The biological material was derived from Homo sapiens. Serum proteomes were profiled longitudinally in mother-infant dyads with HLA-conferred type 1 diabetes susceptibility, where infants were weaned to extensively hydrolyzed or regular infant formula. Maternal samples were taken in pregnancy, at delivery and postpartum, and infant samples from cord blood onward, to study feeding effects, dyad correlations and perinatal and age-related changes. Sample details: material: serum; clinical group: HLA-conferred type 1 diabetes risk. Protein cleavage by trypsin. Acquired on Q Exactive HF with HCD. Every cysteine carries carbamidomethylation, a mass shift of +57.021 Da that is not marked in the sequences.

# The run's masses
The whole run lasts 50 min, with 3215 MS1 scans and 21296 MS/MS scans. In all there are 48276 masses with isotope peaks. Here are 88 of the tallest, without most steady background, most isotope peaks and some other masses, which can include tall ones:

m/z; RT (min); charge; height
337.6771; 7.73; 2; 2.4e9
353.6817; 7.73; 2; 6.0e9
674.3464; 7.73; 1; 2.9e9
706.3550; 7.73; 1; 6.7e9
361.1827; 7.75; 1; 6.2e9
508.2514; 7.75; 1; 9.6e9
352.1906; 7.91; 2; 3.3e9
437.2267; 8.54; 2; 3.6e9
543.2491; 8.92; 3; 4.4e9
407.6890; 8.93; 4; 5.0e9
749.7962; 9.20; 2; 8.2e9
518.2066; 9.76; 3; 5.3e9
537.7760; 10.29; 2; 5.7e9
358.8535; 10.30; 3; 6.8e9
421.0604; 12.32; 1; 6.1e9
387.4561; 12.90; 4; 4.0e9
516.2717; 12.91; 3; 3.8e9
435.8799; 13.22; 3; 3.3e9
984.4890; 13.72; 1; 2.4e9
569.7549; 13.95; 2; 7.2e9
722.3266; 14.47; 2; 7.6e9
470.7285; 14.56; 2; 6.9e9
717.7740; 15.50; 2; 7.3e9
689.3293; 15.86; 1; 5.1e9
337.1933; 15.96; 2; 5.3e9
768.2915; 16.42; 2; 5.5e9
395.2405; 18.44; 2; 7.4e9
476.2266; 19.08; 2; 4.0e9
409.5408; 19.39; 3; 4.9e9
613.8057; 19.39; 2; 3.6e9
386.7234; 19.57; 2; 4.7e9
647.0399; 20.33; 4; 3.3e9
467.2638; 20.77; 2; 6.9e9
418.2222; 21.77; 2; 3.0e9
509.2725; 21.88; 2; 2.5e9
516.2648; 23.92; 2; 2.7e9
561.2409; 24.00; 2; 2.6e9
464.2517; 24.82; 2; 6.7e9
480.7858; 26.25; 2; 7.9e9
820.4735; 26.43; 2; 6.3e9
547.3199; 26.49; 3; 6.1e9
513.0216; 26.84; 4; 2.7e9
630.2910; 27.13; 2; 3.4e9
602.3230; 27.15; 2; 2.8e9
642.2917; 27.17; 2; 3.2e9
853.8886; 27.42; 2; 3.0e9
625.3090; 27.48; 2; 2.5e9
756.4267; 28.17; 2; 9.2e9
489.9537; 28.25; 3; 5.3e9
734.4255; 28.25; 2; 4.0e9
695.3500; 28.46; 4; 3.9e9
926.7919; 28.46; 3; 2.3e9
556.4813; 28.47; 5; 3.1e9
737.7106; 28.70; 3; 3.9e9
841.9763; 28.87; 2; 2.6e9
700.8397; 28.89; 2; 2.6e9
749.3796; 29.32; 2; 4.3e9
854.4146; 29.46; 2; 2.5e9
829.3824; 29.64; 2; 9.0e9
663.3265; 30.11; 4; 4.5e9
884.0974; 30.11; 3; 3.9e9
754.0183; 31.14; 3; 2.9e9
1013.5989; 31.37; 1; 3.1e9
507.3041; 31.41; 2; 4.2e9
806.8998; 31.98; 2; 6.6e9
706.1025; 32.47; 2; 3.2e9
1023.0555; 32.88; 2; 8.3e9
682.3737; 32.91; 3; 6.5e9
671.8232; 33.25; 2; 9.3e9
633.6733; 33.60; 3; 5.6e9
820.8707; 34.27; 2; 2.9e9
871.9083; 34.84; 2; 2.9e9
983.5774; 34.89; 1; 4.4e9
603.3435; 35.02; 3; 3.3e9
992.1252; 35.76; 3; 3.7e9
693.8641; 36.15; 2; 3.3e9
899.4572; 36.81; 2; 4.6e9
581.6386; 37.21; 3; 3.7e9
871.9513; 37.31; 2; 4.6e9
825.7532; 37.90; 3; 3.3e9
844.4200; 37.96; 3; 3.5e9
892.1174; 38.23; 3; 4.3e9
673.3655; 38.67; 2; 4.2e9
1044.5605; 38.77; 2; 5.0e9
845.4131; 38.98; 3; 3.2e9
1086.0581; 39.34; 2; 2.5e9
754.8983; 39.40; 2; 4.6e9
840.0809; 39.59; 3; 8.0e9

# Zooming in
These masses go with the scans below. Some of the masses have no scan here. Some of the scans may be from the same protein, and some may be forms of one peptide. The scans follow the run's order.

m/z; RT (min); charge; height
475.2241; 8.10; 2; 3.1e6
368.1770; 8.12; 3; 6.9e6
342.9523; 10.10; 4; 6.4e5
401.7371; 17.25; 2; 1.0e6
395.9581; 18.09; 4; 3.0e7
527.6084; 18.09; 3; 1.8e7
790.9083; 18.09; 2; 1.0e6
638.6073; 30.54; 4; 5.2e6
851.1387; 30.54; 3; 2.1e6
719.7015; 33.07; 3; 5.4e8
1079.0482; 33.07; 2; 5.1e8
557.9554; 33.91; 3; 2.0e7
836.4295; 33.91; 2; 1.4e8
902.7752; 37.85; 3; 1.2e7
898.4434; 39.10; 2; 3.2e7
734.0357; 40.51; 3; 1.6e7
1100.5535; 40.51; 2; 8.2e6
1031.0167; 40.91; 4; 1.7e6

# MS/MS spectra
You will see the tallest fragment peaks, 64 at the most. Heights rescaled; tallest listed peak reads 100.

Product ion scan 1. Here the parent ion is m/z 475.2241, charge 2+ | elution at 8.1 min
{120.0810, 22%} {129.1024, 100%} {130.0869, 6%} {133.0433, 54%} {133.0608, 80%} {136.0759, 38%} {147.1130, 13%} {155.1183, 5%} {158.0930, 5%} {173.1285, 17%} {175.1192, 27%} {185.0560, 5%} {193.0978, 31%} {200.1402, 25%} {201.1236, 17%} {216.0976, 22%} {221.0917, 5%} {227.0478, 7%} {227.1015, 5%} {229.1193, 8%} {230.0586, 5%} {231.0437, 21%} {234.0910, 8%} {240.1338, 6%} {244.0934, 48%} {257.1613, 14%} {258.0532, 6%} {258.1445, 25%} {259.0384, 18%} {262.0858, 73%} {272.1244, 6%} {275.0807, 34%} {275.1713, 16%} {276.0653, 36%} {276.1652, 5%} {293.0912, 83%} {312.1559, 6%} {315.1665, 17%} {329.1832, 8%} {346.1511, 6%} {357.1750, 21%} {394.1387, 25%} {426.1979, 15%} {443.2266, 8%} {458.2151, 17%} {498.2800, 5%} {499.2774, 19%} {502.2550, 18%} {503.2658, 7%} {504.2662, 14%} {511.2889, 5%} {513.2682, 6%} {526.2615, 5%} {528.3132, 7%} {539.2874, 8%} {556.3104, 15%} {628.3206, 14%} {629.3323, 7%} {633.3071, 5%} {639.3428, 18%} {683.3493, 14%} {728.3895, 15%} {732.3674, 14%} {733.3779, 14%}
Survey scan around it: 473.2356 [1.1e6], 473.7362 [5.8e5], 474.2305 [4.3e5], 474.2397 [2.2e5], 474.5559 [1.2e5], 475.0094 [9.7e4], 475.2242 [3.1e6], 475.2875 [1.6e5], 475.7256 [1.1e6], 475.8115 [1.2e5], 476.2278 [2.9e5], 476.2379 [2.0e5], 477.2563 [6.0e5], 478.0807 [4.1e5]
Potential peptides:
1) AKDQLTCN - 0.99
Protein: Complement C3 (C3, P01024)
Fragment matches:
{120.0810, 22%} [?] {129.1024, 100%} [?] {130.0869, 6%} [?] {133.0433, 54%} [immonium C(cam)] {133.0608, 80%} [y1] {136.0759, 38%} [?] {147.1130, 13%} [?] {155.1183, 5%} [?] {158.0930, 5%} [?] {173.1285, 17%} [?] {175.1192, 27%} [?] {185.0560, 5%} [?] {193.0978, 31%} [?] {200.1402, 25%} [b2] {201.1236, 17%} [?] {216.0976, 22%} [?] {221.0917, 5%} [?] {227.0478, 7%} [?] {227.1015, 5%} [?] {229.1193, 8%} [?] {230.0586, 5%} [?] {231.0437, 21%} [?] {234.0910, 8%} [?] {240.1338, 6%} [?] {244.0934, 48%} [?] {257.1613, 14%} [?] {258.0532, 6%} [?] {258.1445, 25%} [?] {259.0384, 18%} [?] {262.0858, 73%} [?] {272.1244, 6%} [?] {275.0807, 34%} [y2-H2O] {275.1713, 16%} [?] {276.0653, 36%} [y2-NH3] {276.1652, 5%} [?] {293.0912, 83%} [y2] {312.1559, 6%} [?] {315.1665, 17%} [b3] {329.1832, 8%} [b6++] {346.1511, 6%} [?] {357.1750, 21%} [int(DQL)] {394.1387, 25%} [y3] {426.1979, 15%} [b4-NH3] {443.2266, 8%} [b4] {458.2151, 17%} [?] {498.2800, 5%} [?] {499.2774, 19%} [?] {502.2550, 18%} [?] {503.2658, 7%} [?] {504.2662, 14%} [?] {511.2889, 5%} [?] {513.2682, 6%} [?] {526.2615, 5%} [?] {528.3132, 7%} [a5] {539.2874, 8%} [b5-NH3] {556.3104, 15%} [b5] {628.3206, 14%} [?] {629.3323, 7%} [?] {633.3071, 5%} [?] {639.3428, 18%} [b6-H2O] {683.3493, 14%} [?] {728.3895, 15%} [?] {732.3674, 14%} [?] {733.3779, 14%} [?]

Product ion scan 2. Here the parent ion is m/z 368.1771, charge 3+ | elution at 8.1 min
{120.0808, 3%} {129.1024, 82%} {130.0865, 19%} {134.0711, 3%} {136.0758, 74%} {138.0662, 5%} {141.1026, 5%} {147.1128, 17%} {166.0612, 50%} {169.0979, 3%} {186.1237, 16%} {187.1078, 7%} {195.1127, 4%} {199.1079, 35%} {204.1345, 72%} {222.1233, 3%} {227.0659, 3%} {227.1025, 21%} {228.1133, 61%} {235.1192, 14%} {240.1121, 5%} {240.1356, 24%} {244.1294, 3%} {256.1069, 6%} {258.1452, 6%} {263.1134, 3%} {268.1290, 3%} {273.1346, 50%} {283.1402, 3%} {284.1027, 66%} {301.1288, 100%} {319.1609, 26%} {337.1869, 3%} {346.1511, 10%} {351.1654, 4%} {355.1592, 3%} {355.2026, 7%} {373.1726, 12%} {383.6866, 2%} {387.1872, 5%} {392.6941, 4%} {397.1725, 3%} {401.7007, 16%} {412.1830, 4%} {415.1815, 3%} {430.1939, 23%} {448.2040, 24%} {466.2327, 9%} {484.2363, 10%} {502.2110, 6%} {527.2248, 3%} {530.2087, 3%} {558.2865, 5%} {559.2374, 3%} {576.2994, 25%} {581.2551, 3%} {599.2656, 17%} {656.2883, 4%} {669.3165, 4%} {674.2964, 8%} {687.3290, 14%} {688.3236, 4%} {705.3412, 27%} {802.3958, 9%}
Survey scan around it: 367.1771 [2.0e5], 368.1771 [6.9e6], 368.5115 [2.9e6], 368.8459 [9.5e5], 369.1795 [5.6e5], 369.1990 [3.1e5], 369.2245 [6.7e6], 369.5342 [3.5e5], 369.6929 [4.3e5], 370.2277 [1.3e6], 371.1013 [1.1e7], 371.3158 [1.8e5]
Potential peptides:
1) YHPEKEDGK - 0.99
Protein: Complement C3 (C3, P01024)
Fragment matches:
{120.0808, 3%} [?] {129.1024, 82%} [y1-H2O] {130.0865, 19%} [y1-NH3] {134.0711, 3%} [?] {136.0758, 74%} [immonium Y] {138.0662, 5%} [?] {141.1026, 5%} [?] {147.1128, 17%} [y1] {166.0612, 50%} [?] {169.0979, 3%} [?] {186.1237, 16%} [y2-H2O] {187.1078, 7%} [y2-NH3] {195.1127, 4%} [?] {199.1079, 35%} [int(PE-CO)] {204.1345, 72%} [y2] {222.1233, 3%} [?] {227.0659, 3%} [?] {227.1025, 21%} [int(PE)] {228.1133, 61%} [?] {235.1192, 14%} [int(HP)] {240.1121, 5%} [?] {240.1356, 24%} [int(EK-H2O)] {244.1294, 3%} [?] {256.1069, 6%} [?] {258.1452, 6%} [int(EK)] {263.1134, 3%} [?] {268.1290, 3%} [?] {273.1346, 50%} [a2] {283.1402, 3%} [?] {284.1027, 66%} [?] {301.1288, 100%} [b2] {319.1609, 26%} [y3] {337.1869, 3%} [?] {346.1511, 10%} [?] {351.1654, 4%} [?] {355.1592, 3%} [int(KED-H2O)] {355.2026, 7%} [?] {373.1726, 12%} [int(KED)] {383.6866, 2%} [?] {387.1872, 5%} [int(EKE)] {392.6941, 4%} [y7-H2O++] {397.1725, 3%} [?] {401.7007, 16%} [y7++] {412.1830, 4%} [?] {415.1815, 3%} [?] {430.1939, 23%} [y4-H2O] {448.2040, 24%} [y4] {466.2327, 9%} [?] {484.2363, 10%} [?] {502.2110, 6%} [int(EKED)] {527.2248, 3%} [b4] {530.2087, 3%} [?] {558.2865, 5%} [y5-H2O] {559.2374, 3%} [?] {576.2994, 25%} [y5] {581.2551, 3%} [?] {599.2656, 17%} [int(PEKED)] {656.2883, 4%} [int(PEKEDG)] {669.3165, 4%} [?] {674.2964, 8%} [?] {687.3290, 14%} [y6-H2O] {688.3236, 4%} [?] {705.3412, 27%} [y6] {802.3958, 9%} [y7]

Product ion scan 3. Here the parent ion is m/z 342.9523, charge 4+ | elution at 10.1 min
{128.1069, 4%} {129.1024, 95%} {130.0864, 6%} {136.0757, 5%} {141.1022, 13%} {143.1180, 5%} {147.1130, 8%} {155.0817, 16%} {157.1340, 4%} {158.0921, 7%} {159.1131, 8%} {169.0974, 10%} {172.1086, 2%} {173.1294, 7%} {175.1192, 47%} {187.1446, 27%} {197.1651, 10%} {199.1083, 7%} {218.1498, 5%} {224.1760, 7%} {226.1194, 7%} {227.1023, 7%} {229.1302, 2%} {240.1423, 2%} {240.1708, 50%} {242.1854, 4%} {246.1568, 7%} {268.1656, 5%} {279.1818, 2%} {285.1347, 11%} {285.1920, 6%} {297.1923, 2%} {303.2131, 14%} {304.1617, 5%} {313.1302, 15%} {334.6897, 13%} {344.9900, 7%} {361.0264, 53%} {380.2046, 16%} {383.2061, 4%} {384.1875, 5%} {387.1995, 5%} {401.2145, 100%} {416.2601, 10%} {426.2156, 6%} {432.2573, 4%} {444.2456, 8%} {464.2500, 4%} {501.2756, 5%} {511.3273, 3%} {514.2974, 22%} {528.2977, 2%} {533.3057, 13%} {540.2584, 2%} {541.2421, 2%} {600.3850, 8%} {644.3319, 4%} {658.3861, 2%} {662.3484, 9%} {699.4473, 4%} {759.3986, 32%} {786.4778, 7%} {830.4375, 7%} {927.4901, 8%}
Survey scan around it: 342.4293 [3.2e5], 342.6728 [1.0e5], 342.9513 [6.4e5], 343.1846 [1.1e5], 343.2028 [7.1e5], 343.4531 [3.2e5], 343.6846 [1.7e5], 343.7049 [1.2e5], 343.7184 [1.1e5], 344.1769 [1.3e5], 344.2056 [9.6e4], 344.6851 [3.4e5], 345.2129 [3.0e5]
Potential peptides:
1) VTIKPAPETEKR - 0.99
Protein: Complement C3 (C3, P01024)
Fragment matches:
{128.1069, 4%} [?] {129.1024, 95%} [?] {130.0864, 6%} [?] {136.0757, 5%} [?] {141.1022, 13%} [?] {143.1180, 5%} [?] {147.1130, 8%} [?] {155.0817, 16%} [?] {157.1340, 4%} [?] {158.0921, 7%} [y1-NH3] {159.1131, 8%} [?] {169.0974, 10%} [?] {172.1086, 2%} [?] {173.1294, 7%} [a2] {175.1192, 47%} [y1] {187.1446, 27%} [?] {197.1651, 10%} [?] {199.1083, 7%} [?] {218.1498, 5%} [?] {224.1760, 7%} [?] {226.1194, 7%} [?] {227.1023, 7%} [?] {229.1302, 2%} [?] {240.1423, 2%} [?] {240.1708, 50%} [?] {242.1854, 4%} [?] {246.1568, 7%} [?] {268.1656, 5%} [?] {279.1818, 2%} [?] {285.1347, 11%} [?] {285.1920, 6%} [?] {297.1923, 2%} [int(KPA)] {303.2131, 14%} [y2] {304.1617, 5%} [?] {313.1302, 15%} [?] {334.6897, 13%} [?] {344.9900, 7%} [?] {361.0264, 53%} [?] {380.2046, 16%} [y6++] {383.2061, 4%} [?] {384.1875, 5%} [?] {387.1995, 5%} [?] {401.2145, 100%} [?] {416.2601, 10%} [?] {426.2156, 6%} [?] {432.2573, 4%} [y3] {444.2456, 8%} [?] {464.2500, 4%} [y8++] {501.2756, 5%} [?] {511.3273, 3%} [?] {514.2974, 22%} [?] {528.2977, 2%} [y9++] {533.3057, 13%} [y4] {540.2584, 2%} [?] {541.2421, 2%} [?] {600.3850, 8%} [?] {644.3319, 4%} [y5-H2O] {658.3861, 2%} [?] {662.3484, 9%} [y5] {699.4473, 4%} [?] {759.3986, 32%} [y6] {786.4778, 7%} [?] {830.4375, 7%} [y7] {927.4901, 8%} [y8]

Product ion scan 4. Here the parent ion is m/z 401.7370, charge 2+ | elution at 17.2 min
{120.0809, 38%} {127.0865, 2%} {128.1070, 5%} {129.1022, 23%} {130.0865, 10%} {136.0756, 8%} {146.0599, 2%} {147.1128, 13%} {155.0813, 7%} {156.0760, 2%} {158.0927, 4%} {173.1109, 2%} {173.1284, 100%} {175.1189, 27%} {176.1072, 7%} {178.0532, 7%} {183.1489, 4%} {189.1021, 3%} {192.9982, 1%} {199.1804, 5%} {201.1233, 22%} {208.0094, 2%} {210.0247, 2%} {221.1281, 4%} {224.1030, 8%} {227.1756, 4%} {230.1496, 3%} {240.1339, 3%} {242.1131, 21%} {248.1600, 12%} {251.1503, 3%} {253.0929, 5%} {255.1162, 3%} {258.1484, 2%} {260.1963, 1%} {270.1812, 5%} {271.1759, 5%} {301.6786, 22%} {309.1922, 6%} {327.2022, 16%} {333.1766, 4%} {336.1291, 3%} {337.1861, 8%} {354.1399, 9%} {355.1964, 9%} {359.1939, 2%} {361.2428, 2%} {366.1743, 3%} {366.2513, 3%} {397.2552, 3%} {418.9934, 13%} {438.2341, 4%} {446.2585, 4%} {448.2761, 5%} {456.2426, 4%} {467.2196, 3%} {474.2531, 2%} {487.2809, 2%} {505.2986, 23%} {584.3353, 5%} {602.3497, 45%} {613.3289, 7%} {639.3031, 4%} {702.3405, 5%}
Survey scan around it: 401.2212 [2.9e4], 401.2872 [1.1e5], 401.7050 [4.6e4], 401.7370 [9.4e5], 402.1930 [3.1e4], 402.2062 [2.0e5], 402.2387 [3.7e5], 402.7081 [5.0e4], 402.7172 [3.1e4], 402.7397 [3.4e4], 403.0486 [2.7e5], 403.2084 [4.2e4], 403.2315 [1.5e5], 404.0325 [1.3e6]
Potential peptides:
1) SLPGSITK - 0.99
Protein: Complement C3 (C3, P01024)
Fragment matches:
{120.0809, 38%} [?] {127.0865, 2%} [int(PG-CO)] {128.1070, 5%} [?] {129.1022, 23%} [y1-H2O] {130.0865, 10%} [y1-NH3] {136.0756, 8%} [?] {146.0599, 2%} [?] {147.1128, 13%} [y1] {155.0813, 7%} [int(PG)] {156.0760, 2%} [?] {158.0927, 4%} [?] {173.1109, 2%} [?] {173.1284, 100%} [a2] {175.1189, 27%} [?] {176.1072, 7%} [?] {178.0532, 7%} [?] {183.1489, 4%} [?] {189.1021, 3%} [?] {192.9982, 1%} [?] {199.1804, 5%} [?] {201.1233, 22%} [b2] {208.0094, 2%} [?] {210.0247, 2%} [?] {221.1281, 4%} [?] {224.1030, 8%} [int(PGS-H2O)] {227.1756, 4%} [?] {230.1496, 3%} [y2-H2O] {240.1339, 3%} [?] {242.1131, 21%} [int(PGS)] {248.1600, 12%} [y2] {251.1503, 3%} [?] {253.0929, 5%} [?] {255.1162, 3%} [?] {258.1484, 2%} [?] {260.1963, 1%} [?] {270.1812, 5%} [a3] {271.1759, 5%} [?] {301.6786, 22%} [y6++] {309.1922, 6%} [?] {327.2022, 16%} [a4] {333.1766, 4%} [?] {336.1291, 3%} [?] {337.1861, 8%} [b4-H2O] {354.1399, 9%} [?] {355.1964, 9%} [b4] {359.1939, 2%} [int(GSIT)] {361.2428, 2%} [y3] {366.1743, 3%} [?] {366.2513, 3%} [?] {397.2552, 3%} [?] {418.9934, 13%} [?] {438.2341, 4%} [?] {446.2585, 4%} [?] {448.2761, 5%} [y4] {456.2426, 4%} [int(PGSIT)] {467.2196, 3%} [?] {474.2531, 2%} [?] {487.2809, 2%} [?] {505.2986, 23%} [y5] {584.3353, 5%} [y6-H2O] {602.3497, 45%} [y6] {613.3289, 7%} [?] {639.3031, 4%} [?] {702.3405, 5%} [?]

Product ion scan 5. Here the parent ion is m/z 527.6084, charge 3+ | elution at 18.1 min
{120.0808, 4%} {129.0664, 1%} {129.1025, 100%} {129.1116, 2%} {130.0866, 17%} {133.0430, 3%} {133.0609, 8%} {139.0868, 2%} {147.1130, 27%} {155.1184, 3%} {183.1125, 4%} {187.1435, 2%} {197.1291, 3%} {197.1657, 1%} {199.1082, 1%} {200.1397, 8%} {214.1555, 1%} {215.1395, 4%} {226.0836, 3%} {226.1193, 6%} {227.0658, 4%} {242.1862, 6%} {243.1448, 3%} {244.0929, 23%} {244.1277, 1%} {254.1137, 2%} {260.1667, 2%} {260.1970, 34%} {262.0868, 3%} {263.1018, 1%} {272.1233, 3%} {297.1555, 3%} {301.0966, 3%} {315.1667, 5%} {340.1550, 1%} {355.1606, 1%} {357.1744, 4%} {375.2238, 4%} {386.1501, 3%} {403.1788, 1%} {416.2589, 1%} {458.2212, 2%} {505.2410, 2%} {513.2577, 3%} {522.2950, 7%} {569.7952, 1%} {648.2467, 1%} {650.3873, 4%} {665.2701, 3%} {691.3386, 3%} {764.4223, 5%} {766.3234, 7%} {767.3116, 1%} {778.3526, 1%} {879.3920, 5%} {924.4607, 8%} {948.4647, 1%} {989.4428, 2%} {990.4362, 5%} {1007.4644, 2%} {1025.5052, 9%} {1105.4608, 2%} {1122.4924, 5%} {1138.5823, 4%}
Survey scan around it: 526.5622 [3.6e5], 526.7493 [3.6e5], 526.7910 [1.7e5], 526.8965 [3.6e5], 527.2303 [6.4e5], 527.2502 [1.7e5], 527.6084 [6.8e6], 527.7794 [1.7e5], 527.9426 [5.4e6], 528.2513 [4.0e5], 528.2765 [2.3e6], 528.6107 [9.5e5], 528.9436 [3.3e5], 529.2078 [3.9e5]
Relative to scan 1, this peptide measures about 631.37 Da heavier. Shared peaks include that scan's b2 and b3. Shifted by that mass: scan 1's y1 to 764.4223 (y6 here), y2 to 924.4607 (y7 here), y3 to 1025.5052 (y8 here).
Potential peptides:
1) AKDQLTCNKFDLK - 0.99
Protein: Complement C3 (C3, P01024)
Fragment matches:
{120.0808, 4%} [immonium F] {129.0664, 1%} [?] {129.1025, 100%} [y1-H2O] {129.1116, 2%} [?] {130.0866, 17%} [y1-NH3] {133.0430, 3%} [immonium C(cam)] {133.0609, 8%} [?] {139.0868, 2%} [?] {147.1130, 27%} [y1] {155.1184, 3%} [?] {183.1125, 4%} [b2-NH3] {187.1435, 2%} [?] {197.1291, 3%} [?] {197.1657, 1%} [?] {199.1082, 1%} [?] {200.1397, 8%} [b2] {214.1555, 1%} [?] {215.1395, 4%} [?] {226.0836, 3%} [?] {226.1193, 6%} [?] {227.0658, 4%} [?] {242.1862, 6%} [y2-H2O] {243.1448, 3%} [?] {244.0929, 23%} [?] {244.1277, 1%} [?] {254.1137, 2%} [?] {260.1667, 2%} [?] {260.1970, 34%} [y2] {262.0868, 3%} [?] {263.1018, 1%} [?] {272.1233, 3%} [?] {297.1555, 3%} [b3-H2O] {301.0966, 3%} [?] {315.1667, 5%} [b3] {340.1550, 1%} [?] {355.1606, 1%} [?] {357.1744, 4%} [int(DQL)] {375.2238, 4%} [y3] {386.1501, 3%} [?] {403.1788, 1%} [int(CNK)] {416.2589, 1%} [?] {458.2212, 2%} [int(DQLT)] {505.2410, 2%} [int(NKFD)] {513.2577, 3%} [y8++] {522.2950, 7%} [y4] {569.7952, 1%} [y9++] {648.2467, 1%} [?] {650.3873, 4%} [y5] {665.2701, 3%} [?] {691.3386, 3%} [y11++] {764.4223, 5%} [y6] {766.3234, 7%} [?] {767.3116, 1%} [?] {778.3526, 1%} [?] {879.3920, 5%} [?] {924.4607, 8%} [y7] {948.4647, 1%} [?] {989.4428, 2%} [?] {990.4362, 5%} [?] {1007.4644, 2%} [?] {1025.5052, 9%} [y8] {1105.4608, 2%} [?] {1122.4924, 5%} [?] {1138.5823, 4%} [y9]

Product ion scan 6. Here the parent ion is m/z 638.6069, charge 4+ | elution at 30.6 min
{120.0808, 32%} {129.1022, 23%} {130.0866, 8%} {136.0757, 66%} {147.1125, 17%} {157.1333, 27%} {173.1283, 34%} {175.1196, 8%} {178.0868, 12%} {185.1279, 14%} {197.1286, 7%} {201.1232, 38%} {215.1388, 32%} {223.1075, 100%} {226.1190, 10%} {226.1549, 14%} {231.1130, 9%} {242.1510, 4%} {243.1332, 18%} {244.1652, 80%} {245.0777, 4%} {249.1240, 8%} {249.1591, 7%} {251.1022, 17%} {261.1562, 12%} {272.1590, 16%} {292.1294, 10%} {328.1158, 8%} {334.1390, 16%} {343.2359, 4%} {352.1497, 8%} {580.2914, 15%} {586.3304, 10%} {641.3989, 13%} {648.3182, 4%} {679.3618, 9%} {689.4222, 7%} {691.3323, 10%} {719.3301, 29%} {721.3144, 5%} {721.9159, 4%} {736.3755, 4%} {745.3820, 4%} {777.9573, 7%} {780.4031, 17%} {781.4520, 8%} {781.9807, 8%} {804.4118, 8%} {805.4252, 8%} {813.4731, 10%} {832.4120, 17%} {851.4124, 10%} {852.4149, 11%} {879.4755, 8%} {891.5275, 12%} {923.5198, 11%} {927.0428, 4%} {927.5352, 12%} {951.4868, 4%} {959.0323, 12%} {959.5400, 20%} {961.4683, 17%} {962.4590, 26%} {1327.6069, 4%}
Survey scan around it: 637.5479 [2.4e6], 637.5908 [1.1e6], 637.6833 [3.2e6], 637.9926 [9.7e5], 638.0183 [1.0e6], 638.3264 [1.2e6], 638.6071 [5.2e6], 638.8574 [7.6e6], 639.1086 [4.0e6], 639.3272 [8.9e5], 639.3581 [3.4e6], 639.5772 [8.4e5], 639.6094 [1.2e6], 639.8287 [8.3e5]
Potential peptides:
1) SYTVAIAGYALAQM(ox)GRLKGPLLNK - 0.90
Protein: Complement C3 (C3, P01024)
Fragment matches:
{120.0808, 32%} [?] {129.1022, 23%} [y1-H2O] {130.0866, 8%} [y1-NH3] {136.0757, 66%} [immonium Y] {147.1125, 17%} [y1] {157.1333, 27%} [?] {173.1283, 34%} [?] {175.1196, 8%} [?] {178.0868, 12%} [?] {185.1279, 14%} [?] {197.1286, 7%} [?] {201.1232, 38%} [?] {215.1388, 32%} [?] {223.1075, 100%} [a2] {226.1190, 10%} [?] {226.1549, 14%} [?] {231.1130, 9%} [?] {242.1510, 4%} [int(IAG)] {243.1332, 18%} [?] {244.1652, 80%} [y4++] {245.0777, 4%} [?] {249.1240, 8%} [?] {249.1591, 7%} [?] {251.1022, 17%} [b2] {261.1562, 12%} [y2] {272.1590, 16%} [int(TVA)] {292.1294, 10%} [int(AGY)] {328.1158, 8%} [?] {334.1390, 16%} [b3-H2O] {343.2359, 4%} [?] {352.1497, 8%} [b3] {580.2914, 15%} [?] {586.3304, 10%} [?] {641.3989, 13%} [y6] {648.3182, 4%} [?] {679.3618, 9%} [?] {689.4222, 7%} [?] {691.3323, 10%} [?] {719.3301, 29%} [?] {721.3144, 5%} [?] {721.9159, 4%} [?] {736.3755, 4%} [?] {745.3820, 4%} [b8-H2O] {777.9573, 7%} [y14++] {780.4031, 17%} [?] {781.4520, 8%} [?] {781.9807, 8%} [?] {804.4118, 8%} [?] {805.4252, 8%} [?] {813.4731, 10%} [y15++] {832.4120, 17%} [?] {851.4124, 10%} [?] {852.4149, 11%} [?] {879.4755, 8%} [?] {891.5275, 12%} [y17-CH4SO++] {923.5198, 11%} [y17++] {927.0428, 4%} [y18-CH4SO++] {927.5352, 12%} [?] {951.4868, 4%} [?] {959.0323, 12%} [y18++] {959.5400, 20%} [y18++ isotope] {961.4683, 17%} [?] {962.4590, 26%} [?] {1327.6069, 4%} [?]

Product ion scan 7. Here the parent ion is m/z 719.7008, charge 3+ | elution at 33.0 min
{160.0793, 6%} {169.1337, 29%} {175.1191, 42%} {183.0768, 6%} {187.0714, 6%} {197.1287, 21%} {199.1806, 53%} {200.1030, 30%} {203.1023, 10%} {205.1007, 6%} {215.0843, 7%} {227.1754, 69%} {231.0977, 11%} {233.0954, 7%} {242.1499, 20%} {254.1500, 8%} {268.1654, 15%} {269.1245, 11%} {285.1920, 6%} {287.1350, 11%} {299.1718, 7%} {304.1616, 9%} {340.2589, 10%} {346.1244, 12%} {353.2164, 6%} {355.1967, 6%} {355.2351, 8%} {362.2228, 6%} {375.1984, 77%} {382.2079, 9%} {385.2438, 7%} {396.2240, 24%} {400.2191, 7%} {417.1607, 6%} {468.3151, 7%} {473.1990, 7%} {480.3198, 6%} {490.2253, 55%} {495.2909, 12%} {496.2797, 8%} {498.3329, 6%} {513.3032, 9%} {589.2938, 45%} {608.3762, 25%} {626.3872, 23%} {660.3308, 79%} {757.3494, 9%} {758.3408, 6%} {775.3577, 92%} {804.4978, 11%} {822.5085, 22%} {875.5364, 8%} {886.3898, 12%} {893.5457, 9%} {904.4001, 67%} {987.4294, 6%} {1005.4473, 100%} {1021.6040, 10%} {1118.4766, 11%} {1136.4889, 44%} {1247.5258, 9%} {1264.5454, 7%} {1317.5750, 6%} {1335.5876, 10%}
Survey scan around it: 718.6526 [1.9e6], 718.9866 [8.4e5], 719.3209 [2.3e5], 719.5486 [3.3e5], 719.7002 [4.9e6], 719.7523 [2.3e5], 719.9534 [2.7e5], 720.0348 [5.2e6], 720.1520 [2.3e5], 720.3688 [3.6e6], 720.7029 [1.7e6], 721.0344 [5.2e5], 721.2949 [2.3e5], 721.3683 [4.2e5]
Potential peptides:
1) ILLQGTPVAQMTEDAVDAER - 0.99
Protein: Complement C3 (C3, P01024)
Fragment matches:
{160.0793, 6%} [?] {169.1337, 29%} [int(PV-CO)] {175.1191, 42%} [y1] {183.0768, 6%} [?] {187.0714, 6%} [int(DA)] {197.1287, 21%} [int(PV)] {199.1806, 53%} [a2] {200.1030, 30%} [int(AQ)] {203.1023, 10%} [int(TE-CO)] {205.1007, 6%} [int(MT-CO)] {215.0843, 7%} [int(MT-H2O)] {227.1754, 69%} [b2] {231.0977, 11%} [int(TE)] {233.0954, 7%} [int(MT)] {242.1499, 20%} [int(LQ)] {254.1500, 8%} [?] {268.1654, 15%} [int(PVA)] {269.1245, 11%} [?] {285.1920, 6%} [?] {287.1350, 11%} [y2-NH3] {299.1718, 7%} [int(LQG)] {304.1616, 9%} [y2] {340.2589, 10%} [b3] {346.1244, 12%} [int(TED)] {353.2164, 6%} [?] {355.1967, 6%} [int(GTPV)] {355.2351, 8%} [int(LLQ)] {362.2228, 6%} [?] {375.1984, 77%} [y3] {382.2079, 9%} [?] {385.2438, 7%} [?] {396.2240, 24%} [int(PVAQ)] {400.2191, 7%} [int(LQGT)] {417.1607, 6%} [int(TEDA)] {468.3151, 7%} [b4] {473.1990, 7%} [y4-NH3] {480.3198, 6%} [?] {490.2253, 55%} [y4] {495.2909, 12%} [?] {496.2797, 8%} [?] {498.3329, 6%} [?] {513.3032, 9%} [?] {589.2938, 45%} [y5] {608.3762, 25%} [b6-H2O] {626.3872, 23%} [b6] {660.3308, 79%} [y6] {757.3494, 9%} [y7-H2O] {758.3408, 6%} [?] {775.3577, 92%} [y7] {804.4978, 11%} [b8-H2O] {822.5085, 22%} [b8] {875.5364, 8%} [b9-H2O] {886.3898, 12%} [y8-H2O] {893.5457, 9%} [b9] {904.4001, 67%} [y8] {987.4294, 6%} [y9-H2O] {1005.4473, 100%} [y9] {1021.6040, 10%} [b10] {1118.4766, 11%} [y10-H2O] {1136.4889, 44%} [y10] {1247.5258, 9%} [y11-NH3] {1264.5454, 7%} [y11] {1317.5750, 6%} [y12-H2O] {1335.5876, 10%} [y12]

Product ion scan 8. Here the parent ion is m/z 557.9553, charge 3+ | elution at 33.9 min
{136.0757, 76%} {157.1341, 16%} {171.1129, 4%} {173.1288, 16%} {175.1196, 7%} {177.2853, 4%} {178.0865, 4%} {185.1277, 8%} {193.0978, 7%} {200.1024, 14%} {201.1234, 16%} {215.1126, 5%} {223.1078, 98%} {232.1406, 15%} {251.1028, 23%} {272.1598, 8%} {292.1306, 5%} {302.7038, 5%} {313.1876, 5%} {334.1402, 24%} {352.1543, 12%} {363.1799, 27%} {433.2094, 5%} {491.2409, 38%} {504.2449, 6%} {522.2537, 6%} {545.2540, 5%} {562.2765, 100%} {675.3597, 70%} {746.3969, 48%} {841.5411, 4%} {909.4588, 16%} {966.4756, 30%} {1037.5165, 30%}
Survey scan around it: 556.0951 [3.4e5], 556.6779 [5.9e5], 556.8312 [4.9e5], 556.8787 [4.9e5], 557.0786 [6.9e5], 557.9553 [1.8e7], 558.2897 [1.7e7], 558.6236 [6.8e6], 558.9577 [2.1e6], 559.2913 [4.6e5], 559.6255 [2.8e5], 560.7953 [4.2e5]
Potential peptides:
1) SYTVAIAGYALAQMGR - 0.99
Protein: Complement C3 (C3, P01024)
Fragment matches:
{136.0757, 76%} [immonium Y] {157.1341, 16%} [int(AI-CO)] {171.1129, 4%} [int(VA)] {173.1288, 16%} [int(TV-CO)] {175.1196, 7%} [y1] {177.2853, 4%} [?] {178.0865, 4%} [?] {185.1277, 8%} [int(AI)] {193.0978, 7%} [?] {200.1024, 14%} [int(AQ)] {201.1234, 16%} [int(TV)] {215.1126, 5%} [y2-NH3] {223.1078, 98%} [a2] {232.1406, 15%} [y2] {251.1028, 23%} [b2] {272.1598, 8%} [int(TVA)] {292.1306, 5%} [int(AGY)] {302.7038, 5%} [?] {313.1876, 5%} [int(LAQ)] {334.1402, 24%} [b3-H2O] {352.1543, 12%} [b3] {363.1799, 27%} [y3] {433.2094, 5%} [b4-H2O] {491.2409, 38%} [y4] {504.2449, 6%} [b5-H2O] {522.2537, 6%} [b5] {545.2540, 5%} [y5-NH3] {562.2765, 100%} [y5] {675.3597, 70%} [y6] {746.3969, 48%} [y7] {841.5411, 4%} [?] {909.4588, 16%} [y8] {966.4756, 30%} [y9] {1037.5165, 30%} [y10]

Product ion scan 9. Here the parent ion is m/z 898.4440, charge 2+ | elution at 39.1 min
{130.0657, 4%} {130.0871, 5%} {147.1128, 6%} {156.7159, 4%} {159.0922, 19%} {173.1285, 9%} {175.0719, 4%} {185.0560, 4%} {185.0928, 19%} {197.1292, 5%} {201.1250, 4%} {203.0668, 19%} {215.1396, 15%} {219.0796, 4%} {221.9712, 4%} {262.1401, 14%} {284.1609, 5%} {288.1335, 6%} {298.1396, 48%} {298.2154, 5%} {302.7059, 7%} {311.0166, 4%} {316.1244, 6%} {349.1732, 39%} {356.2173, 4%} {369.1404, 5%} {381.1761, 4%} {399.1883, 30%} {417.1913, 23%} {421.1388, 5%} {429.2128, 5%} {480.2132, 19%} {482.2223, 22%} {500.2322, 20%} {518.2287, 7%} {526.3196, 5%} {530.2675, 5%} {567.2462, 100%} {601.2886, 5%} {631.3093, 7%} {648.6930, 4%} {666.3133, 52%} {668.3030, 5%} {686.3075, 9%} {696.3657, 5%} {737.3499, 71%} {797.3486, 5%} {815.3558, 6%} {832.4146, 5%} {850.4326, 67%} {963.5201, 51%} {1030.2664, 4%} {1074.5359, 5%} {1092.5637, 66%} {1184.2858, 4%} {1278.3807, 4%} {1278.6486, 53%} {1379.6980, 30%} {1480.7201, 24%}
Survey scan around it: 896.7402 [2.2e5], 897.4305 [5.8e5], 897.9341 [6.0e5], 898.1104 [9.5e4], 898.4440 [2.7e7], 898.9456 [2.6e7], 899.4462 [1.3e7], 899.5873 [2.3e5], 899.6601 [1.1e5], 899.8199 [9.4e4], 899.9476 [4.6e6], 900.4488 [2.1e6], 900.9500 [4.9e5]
Potential peptides:
1) DSITTWEILAVSMSDK - 0.99
Protein: Complement C3 (C3, P01024)
Fragment matches:
{130.0657, 4%} [?] {130.0871, 5%} [y1-NH3] {147.1128, 6%} [y1] {156.7159, 4%} [?] {159.0922, 19%} [immonium W] {173.1285, 9%} [int(SI-CO)] {175.0719, 4%} [a2] {185.0560, 4%} [b2-H2O] {185.0928, 19%} [?] {197.1292, 5%} [int(IT-H2O)] {201.1250, 4%} [int(SI)] {203.0668, 19%} [b2] {215.1396, 15%} [int(IT)] {219.0796, 4%} [int(SM)] {221.9712, 4%} [?] {262.1401, 14%} [y2] {284.1609, 5%} [?] {288.1335, 6%} [int(TW)] {298.1396, 48%} [b3-H2O] {298.2154, 5%} [int(ILA)] {302.7059, 7%} [?] {311.0166, 4%} [?] {316.1244, 6%} [?] {349.1732, 39%} [y3] {356.2173, 4%} [int(EIL)] {369.1404, 5%} [?] {381.1761, 4%} [?] {399.1883, 30%} [b4-H2O] {417.1913, 23%} [?] {421.1388, 5%} [int(SMSD)] {429.2128, 5%} [int(WEI)] {480.2132, 19%} [y4] {482.2223, 22%} [?] {500.2322, 20%} [b5-H2O] {518.2287, 7%} [int(TTWE)] {526.3196, 5%} [?] {530.2675, 5%} [?] {567.2462, 100%} [y5] {601.2886, 5%} [?] {631.3093, 7%} [y11-NH3++] {648.6930, 4%} [?] {666.3133, 52%} [y6] {668.3030, 5%} [?] {686.3075, 9%} [b6-H2O] {696.3657, 5%} [?] {737.3499, 71%} [y7] {797.3486, 5%} [?] {815.3558, 6%} [b7-H2O] {832.4146, 5%} [y8-H2O] {850.4326, 67%} [y8] {963.5201, 51%} [y9] {1030.2664, 4%} [?] {1074.5359, 5%} [?] {1092.5637, 66%} [y10] {1184.2858, 4%} [?] {1278.3807, 4%} [?] {1278.6486, 53%} [y11] {1379.6980, 30%} [y12] {1480.7201, 24%} [y13]

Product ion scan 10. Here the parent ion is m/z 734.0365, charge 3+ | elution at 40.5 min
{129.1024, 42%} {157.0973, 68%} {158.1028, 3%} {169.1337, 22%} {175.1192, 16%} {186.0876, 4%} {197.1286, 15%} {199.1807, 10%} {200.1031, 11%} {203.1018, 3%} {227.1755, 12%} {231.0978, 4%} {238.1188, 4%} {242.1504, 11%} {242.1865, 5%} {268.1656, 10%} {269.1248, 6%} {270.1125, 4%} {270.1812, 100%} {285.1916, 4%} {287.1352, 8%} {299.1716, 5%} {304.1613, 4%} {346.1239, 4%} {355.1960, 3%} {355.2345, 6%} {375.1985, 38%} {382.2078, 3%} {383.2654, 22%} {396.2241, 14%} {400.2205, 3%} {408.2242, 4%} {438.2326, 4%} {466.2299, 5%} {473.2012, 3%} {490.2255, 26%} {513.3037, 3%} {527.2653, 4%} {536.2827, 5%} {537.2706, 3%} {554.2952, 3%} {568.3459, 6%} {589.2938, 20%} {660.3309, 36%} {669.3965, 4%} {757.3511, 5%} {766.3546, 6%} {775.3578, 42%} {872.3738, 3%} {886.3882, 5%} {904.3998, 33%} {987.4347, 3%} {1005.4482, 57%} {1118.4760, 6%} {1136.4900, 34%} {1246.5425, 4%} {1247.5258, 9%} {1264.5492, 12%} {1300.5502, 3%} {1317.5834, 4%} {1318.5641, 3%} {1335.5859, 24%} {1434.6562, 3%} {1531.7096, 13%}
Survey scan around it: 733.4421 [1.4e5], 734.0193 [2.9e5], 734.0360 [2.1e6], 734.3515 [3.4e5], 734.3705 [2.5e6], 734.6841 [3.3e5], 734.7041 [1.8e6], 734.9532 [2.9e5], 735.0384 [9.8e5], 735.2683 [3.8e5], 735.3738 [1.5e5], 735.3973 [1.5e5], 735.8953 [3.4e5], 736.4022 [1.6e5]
Compared with scan 7, this peptide measures about 43.01 Da heavier. Shared peaks include that scan's y5, y6, y7, y8, y9, y10, y11 and y12. Moved by the same mass: that scan's b2 to 270.1812, b3 to 383.2654, b6 to 669.3965.
Potential peptides:
1) (carb)-ILLQGTPVAQMTEDAVDAER - 0.90
Protein: Complement C3 (C3, P01024)
Fragment matches:
{129.1024, 42%} [a1] {157.0973, 68%} [b1] {158.1028, 3%} [b1 isotope] {169.1337, 22%} [int(PV-CO)] {175.1192, 16%} [y1] {186.0876, 4%} [int(QG)] {197.1286, 15%} [int(PV)] {199.1807, 10%} [int(LL-CO)] {200.1031, 11%} [int(AQ)] {203.1018, 3%} [int(TE-CO)] {227.1755, 12%} [int(LL)] {231.0978, 4%} [int(TE)] {238.1188, 4%} [?] {242.1504, 11%} [int(LQ)] {242.1865, 5%} [a2] {268.1656, 10%} [int(PVA)] {269.1248, 6%} [?] {270.1125, 4%} [?] {270.1812, 100%} [b2] {285.1916, 4%} [?] {287.1352, 8%} [y2-NH3] {299.1716, 5%} [int(LQG)] {304.1613, 4%} [y2] {346.1239, 4%} [int(TED)] {355.1960, 3%} [int(GTPV)] {355.2345, 6%} [int(LLQ)] {375.1985, 38%} [y3] {382.2078, 3%} [?] {383.2654, 22%} [b3] {396.2241, 14%} [int(PVAQ)] {400.2205, 3%} [int(LQGT)] {408.2242, 4%} [?] {438.2326, 4%} [?] {466.2299, 5%} [?] {473.2012, 3%} [y4-NH3] {490.2255, 26%} [y4] {513.3037, 3%} [?] {527.2653, 4%} [int(PVAQM)] {536.2827, 5%} [?] {537.2706, 3%} [?] {554.2952, 3%} [?] {568.3459, 6%} [b5] {589.2938, 20%} [y5] {660.3309, 36%} [y6] {669.3965, 4%} [b6] {757.3511, 5%} [y7-H2O] {766.3546, 6%} [y14++] {775.3578, 42%} [y7] {872.3738, 3%} [?] {886.3882, 5%} [y8-H2O] {904.3998, 33%} [y8] {987.4347, 3%} [y9-H2O] {1005.4482, 57%} [y9] {1118.4760, 6%} [y10-H2O] {1136.4900, 34%} [y10] {1246.5425, 4%} [y11-H2O] {1247.5258, 9%} [y11-NH3] {1264.5492, 12%} [y11] {1300.5502, 3%} [?] {1317.5834, 4%} [y12-H2O] {1318.5641, 3%} [y12-NH3] {1335.5859, 24%} [y12] {1434.6562, 3%} [y13] {1531.7096, 13%} [y14]

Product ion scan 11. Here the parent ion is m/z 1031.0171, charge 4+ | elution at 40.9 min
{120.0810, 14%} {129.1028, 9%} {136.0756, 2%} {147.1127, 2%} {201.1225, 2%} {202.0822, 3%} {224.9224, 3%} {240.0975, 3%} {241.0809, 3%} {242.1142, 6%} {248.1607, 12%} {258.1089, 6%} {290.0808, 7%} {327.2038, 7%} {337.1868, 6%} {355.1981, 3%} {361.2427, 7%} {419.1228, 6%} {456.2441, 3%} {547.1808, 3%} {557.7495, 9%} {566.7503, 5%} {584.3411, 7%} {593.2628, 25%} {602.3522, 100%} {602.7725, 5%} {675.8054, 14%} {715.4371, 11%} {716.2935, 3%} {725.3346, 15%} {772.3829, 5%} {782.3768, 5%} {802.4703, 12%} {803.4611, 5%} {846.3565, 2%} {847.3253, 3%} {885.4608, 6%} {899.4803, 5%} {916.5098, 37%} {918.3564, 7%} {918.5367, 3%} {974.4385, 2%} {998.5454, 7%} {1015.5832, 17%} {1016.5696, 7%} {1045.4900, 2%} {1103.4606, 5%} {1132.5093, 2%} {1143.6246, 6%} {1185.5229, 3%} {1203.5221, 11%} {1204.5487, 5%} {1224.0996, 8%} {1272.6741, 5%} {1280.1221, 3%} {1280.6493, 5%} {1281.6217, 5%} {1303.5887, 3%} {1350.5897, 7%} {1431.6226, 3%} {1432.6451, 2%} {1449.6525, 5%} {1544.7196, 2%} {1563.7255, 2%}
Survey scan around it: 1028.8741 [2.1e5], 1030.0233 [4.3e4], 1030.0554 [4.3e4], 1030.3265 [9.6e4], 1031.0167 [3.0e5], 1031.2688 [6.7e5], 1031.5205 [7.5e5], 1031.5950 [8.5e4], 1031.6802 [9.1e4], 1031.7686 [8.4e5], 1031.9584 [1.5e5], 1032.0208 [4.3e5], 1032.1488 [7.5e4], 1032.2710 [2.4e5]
Potential peptides:
1) N(deam)NNEKDMALTAFVLISLQEAKDICEEQVNSLPGSITK - 0.45
2) NN(deam)NEKDMALTAFVLISLQEAKDICEEQVNSLPGSITK - 0.30
3) NNN(deam)EKDMALTAFVLISLQEAKDICEEQVNSLPGSITK - 0.20
The fragments leave the site open.
Protein: Complement C3 (C3, P01024)
Fragment matches for the leading candidate:
{120.0810, 14%} [immonium F] {129.1028, 9%} [y1-H2O] {136.0756, 2%} [?] {147.1127, 2%} [y1] {201.1225, 2%} [int(IS)] {202.0822, 3%} [a2] {224.9224, 3%} [?] {240.0975, 3%} [int(QE-H2O)] {241.0809, 3%} [?] {242.1142, 6%} [int(PGS)] {248.1607, 12%} [y2] {258.1089, 6%} [int(QE)] {290.0808, 7%} [int(CE)] {327.2038, 7%} [?] {337.1868, 6%} [?] {355.1981, 3%} [int(SLPG)] {361.2427, 7%} [y3] {419.1228, 6%} [int(CEE)] {456.2441, 3%} [int(PGSIT)] {547.1808, 3%} [int(CEEQ)] {557.7495, 9%} [b10-H2O++] {566.7503, 5%} [b10++] {584.3411, 7%} [y6-H2O] {593.2628, 25%} [b11-H2O++] {602.3522, 100%} [y6] {602.7725, 5%} [?] {675.8054, 14%} [b12++] {715.4371, 11%} [y7] {716.2935, 3%} [b6] {725.3346, 15%} [b13++] {772.3829, 5%} [y14-H2O++] {782.3768, 5%} [?] {802.4703, 12%} [y8] {803.4611, 5%} [?] {846.3565, 2%} [?] {847.3253, 3%} [b7] {885.4608, 6%} [?] {899.4803, 5%} [y9-NH3] {916.5098, 37%} [y9] {918.3564, 7%} [b8] {918.5367, 3%} [?] {974.4385, 2%} [?] {998.5454, 7%} [y10-NH3] {1015.5832, 17%} [y10] {1016.5696, 7%} [?] {1045.4900, 2%} [?] {1103.4606, 5%} [?] {1132.5093, 2%} [b10] {1143.6246, 6%} [y11] {1185.5229, 3%} [b11-H2O] {1203.5221, 11%} [b11] {1204.5487, 5%} [?] {1224.0996, 8%} [b22++] {1272.6741, 5%} [y12] {1280.1221, 3%} [?] {1280.6493, 5%} [b23++] {1281.6217, 5%} [?] {1303.5887, 3%} [?] {1350.5897, 7%} [b12] {1431.6226, 3%} [?] {1432.6451, 2%} [b13-NH3] {1449.6525, 5%} [b13] {1544.7196, 2%} [b14-H2O] {1563.7255, 2%} [?]

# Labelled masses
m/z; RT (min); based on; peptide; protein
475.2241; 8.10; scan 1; AKDQLTCN; C3
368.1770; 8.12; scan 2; YHPEKEDGK; C3
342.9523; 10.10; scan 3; VTIKPAPETEKR; C3
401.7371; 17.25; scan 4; SLPGSITK; C3
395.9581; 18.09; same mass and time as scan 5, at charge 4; AKDQLTCNKFDLK; C3
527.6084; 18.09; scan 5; AKDQLTCNKFDLK; C3
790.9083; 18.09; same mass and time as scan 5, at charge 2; AKDQLTCNKFDLK; C3
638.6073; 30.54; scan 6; SYTVAIAGYALAQM(ox)GRLKGPLLNK; C3
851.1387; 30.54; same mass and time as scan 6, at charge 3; SYTVAIAGYALAQM(ox)GRLKGPLLNK; C3
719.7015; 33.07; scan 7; ILLQGTPVAQMTEDAVDAER; C3
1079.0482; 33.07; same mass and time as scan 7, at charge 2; ILLQGTPVAQMTEDAVDAER; C3
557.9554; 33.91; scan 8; SYTVAIAGYALAQMGR; C3
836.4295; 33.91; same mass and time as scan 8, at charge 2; SYTVAIAGYALAQMGR; C3
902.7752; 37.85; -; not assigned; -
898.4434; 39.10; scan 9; DSITTWEILAVSMSDK; C3
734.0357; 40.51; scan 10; (carb)-ILLQGTPVAQMTEDAVDAER; C3
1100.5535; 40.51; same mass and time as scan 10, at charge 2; (carb)-ILLQGTPVAQMTEDAVDAER; C3
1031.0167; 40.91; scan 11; N(deam)NNEKDMALTAFVLISLQEAKDICEEQVNSLPGSITK (site uncertain); C3

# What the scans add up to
- Scans 1, 2, 3, 4, 5, 6, 7, 8, 9, 10 and 11: 10 peptides of Complement C3 (C3, P01024). These scans cover residues 797-812, 980-999, 1135-1171, 1186-1209, 1352-1376 and 1493-1501 of its 1663 residues.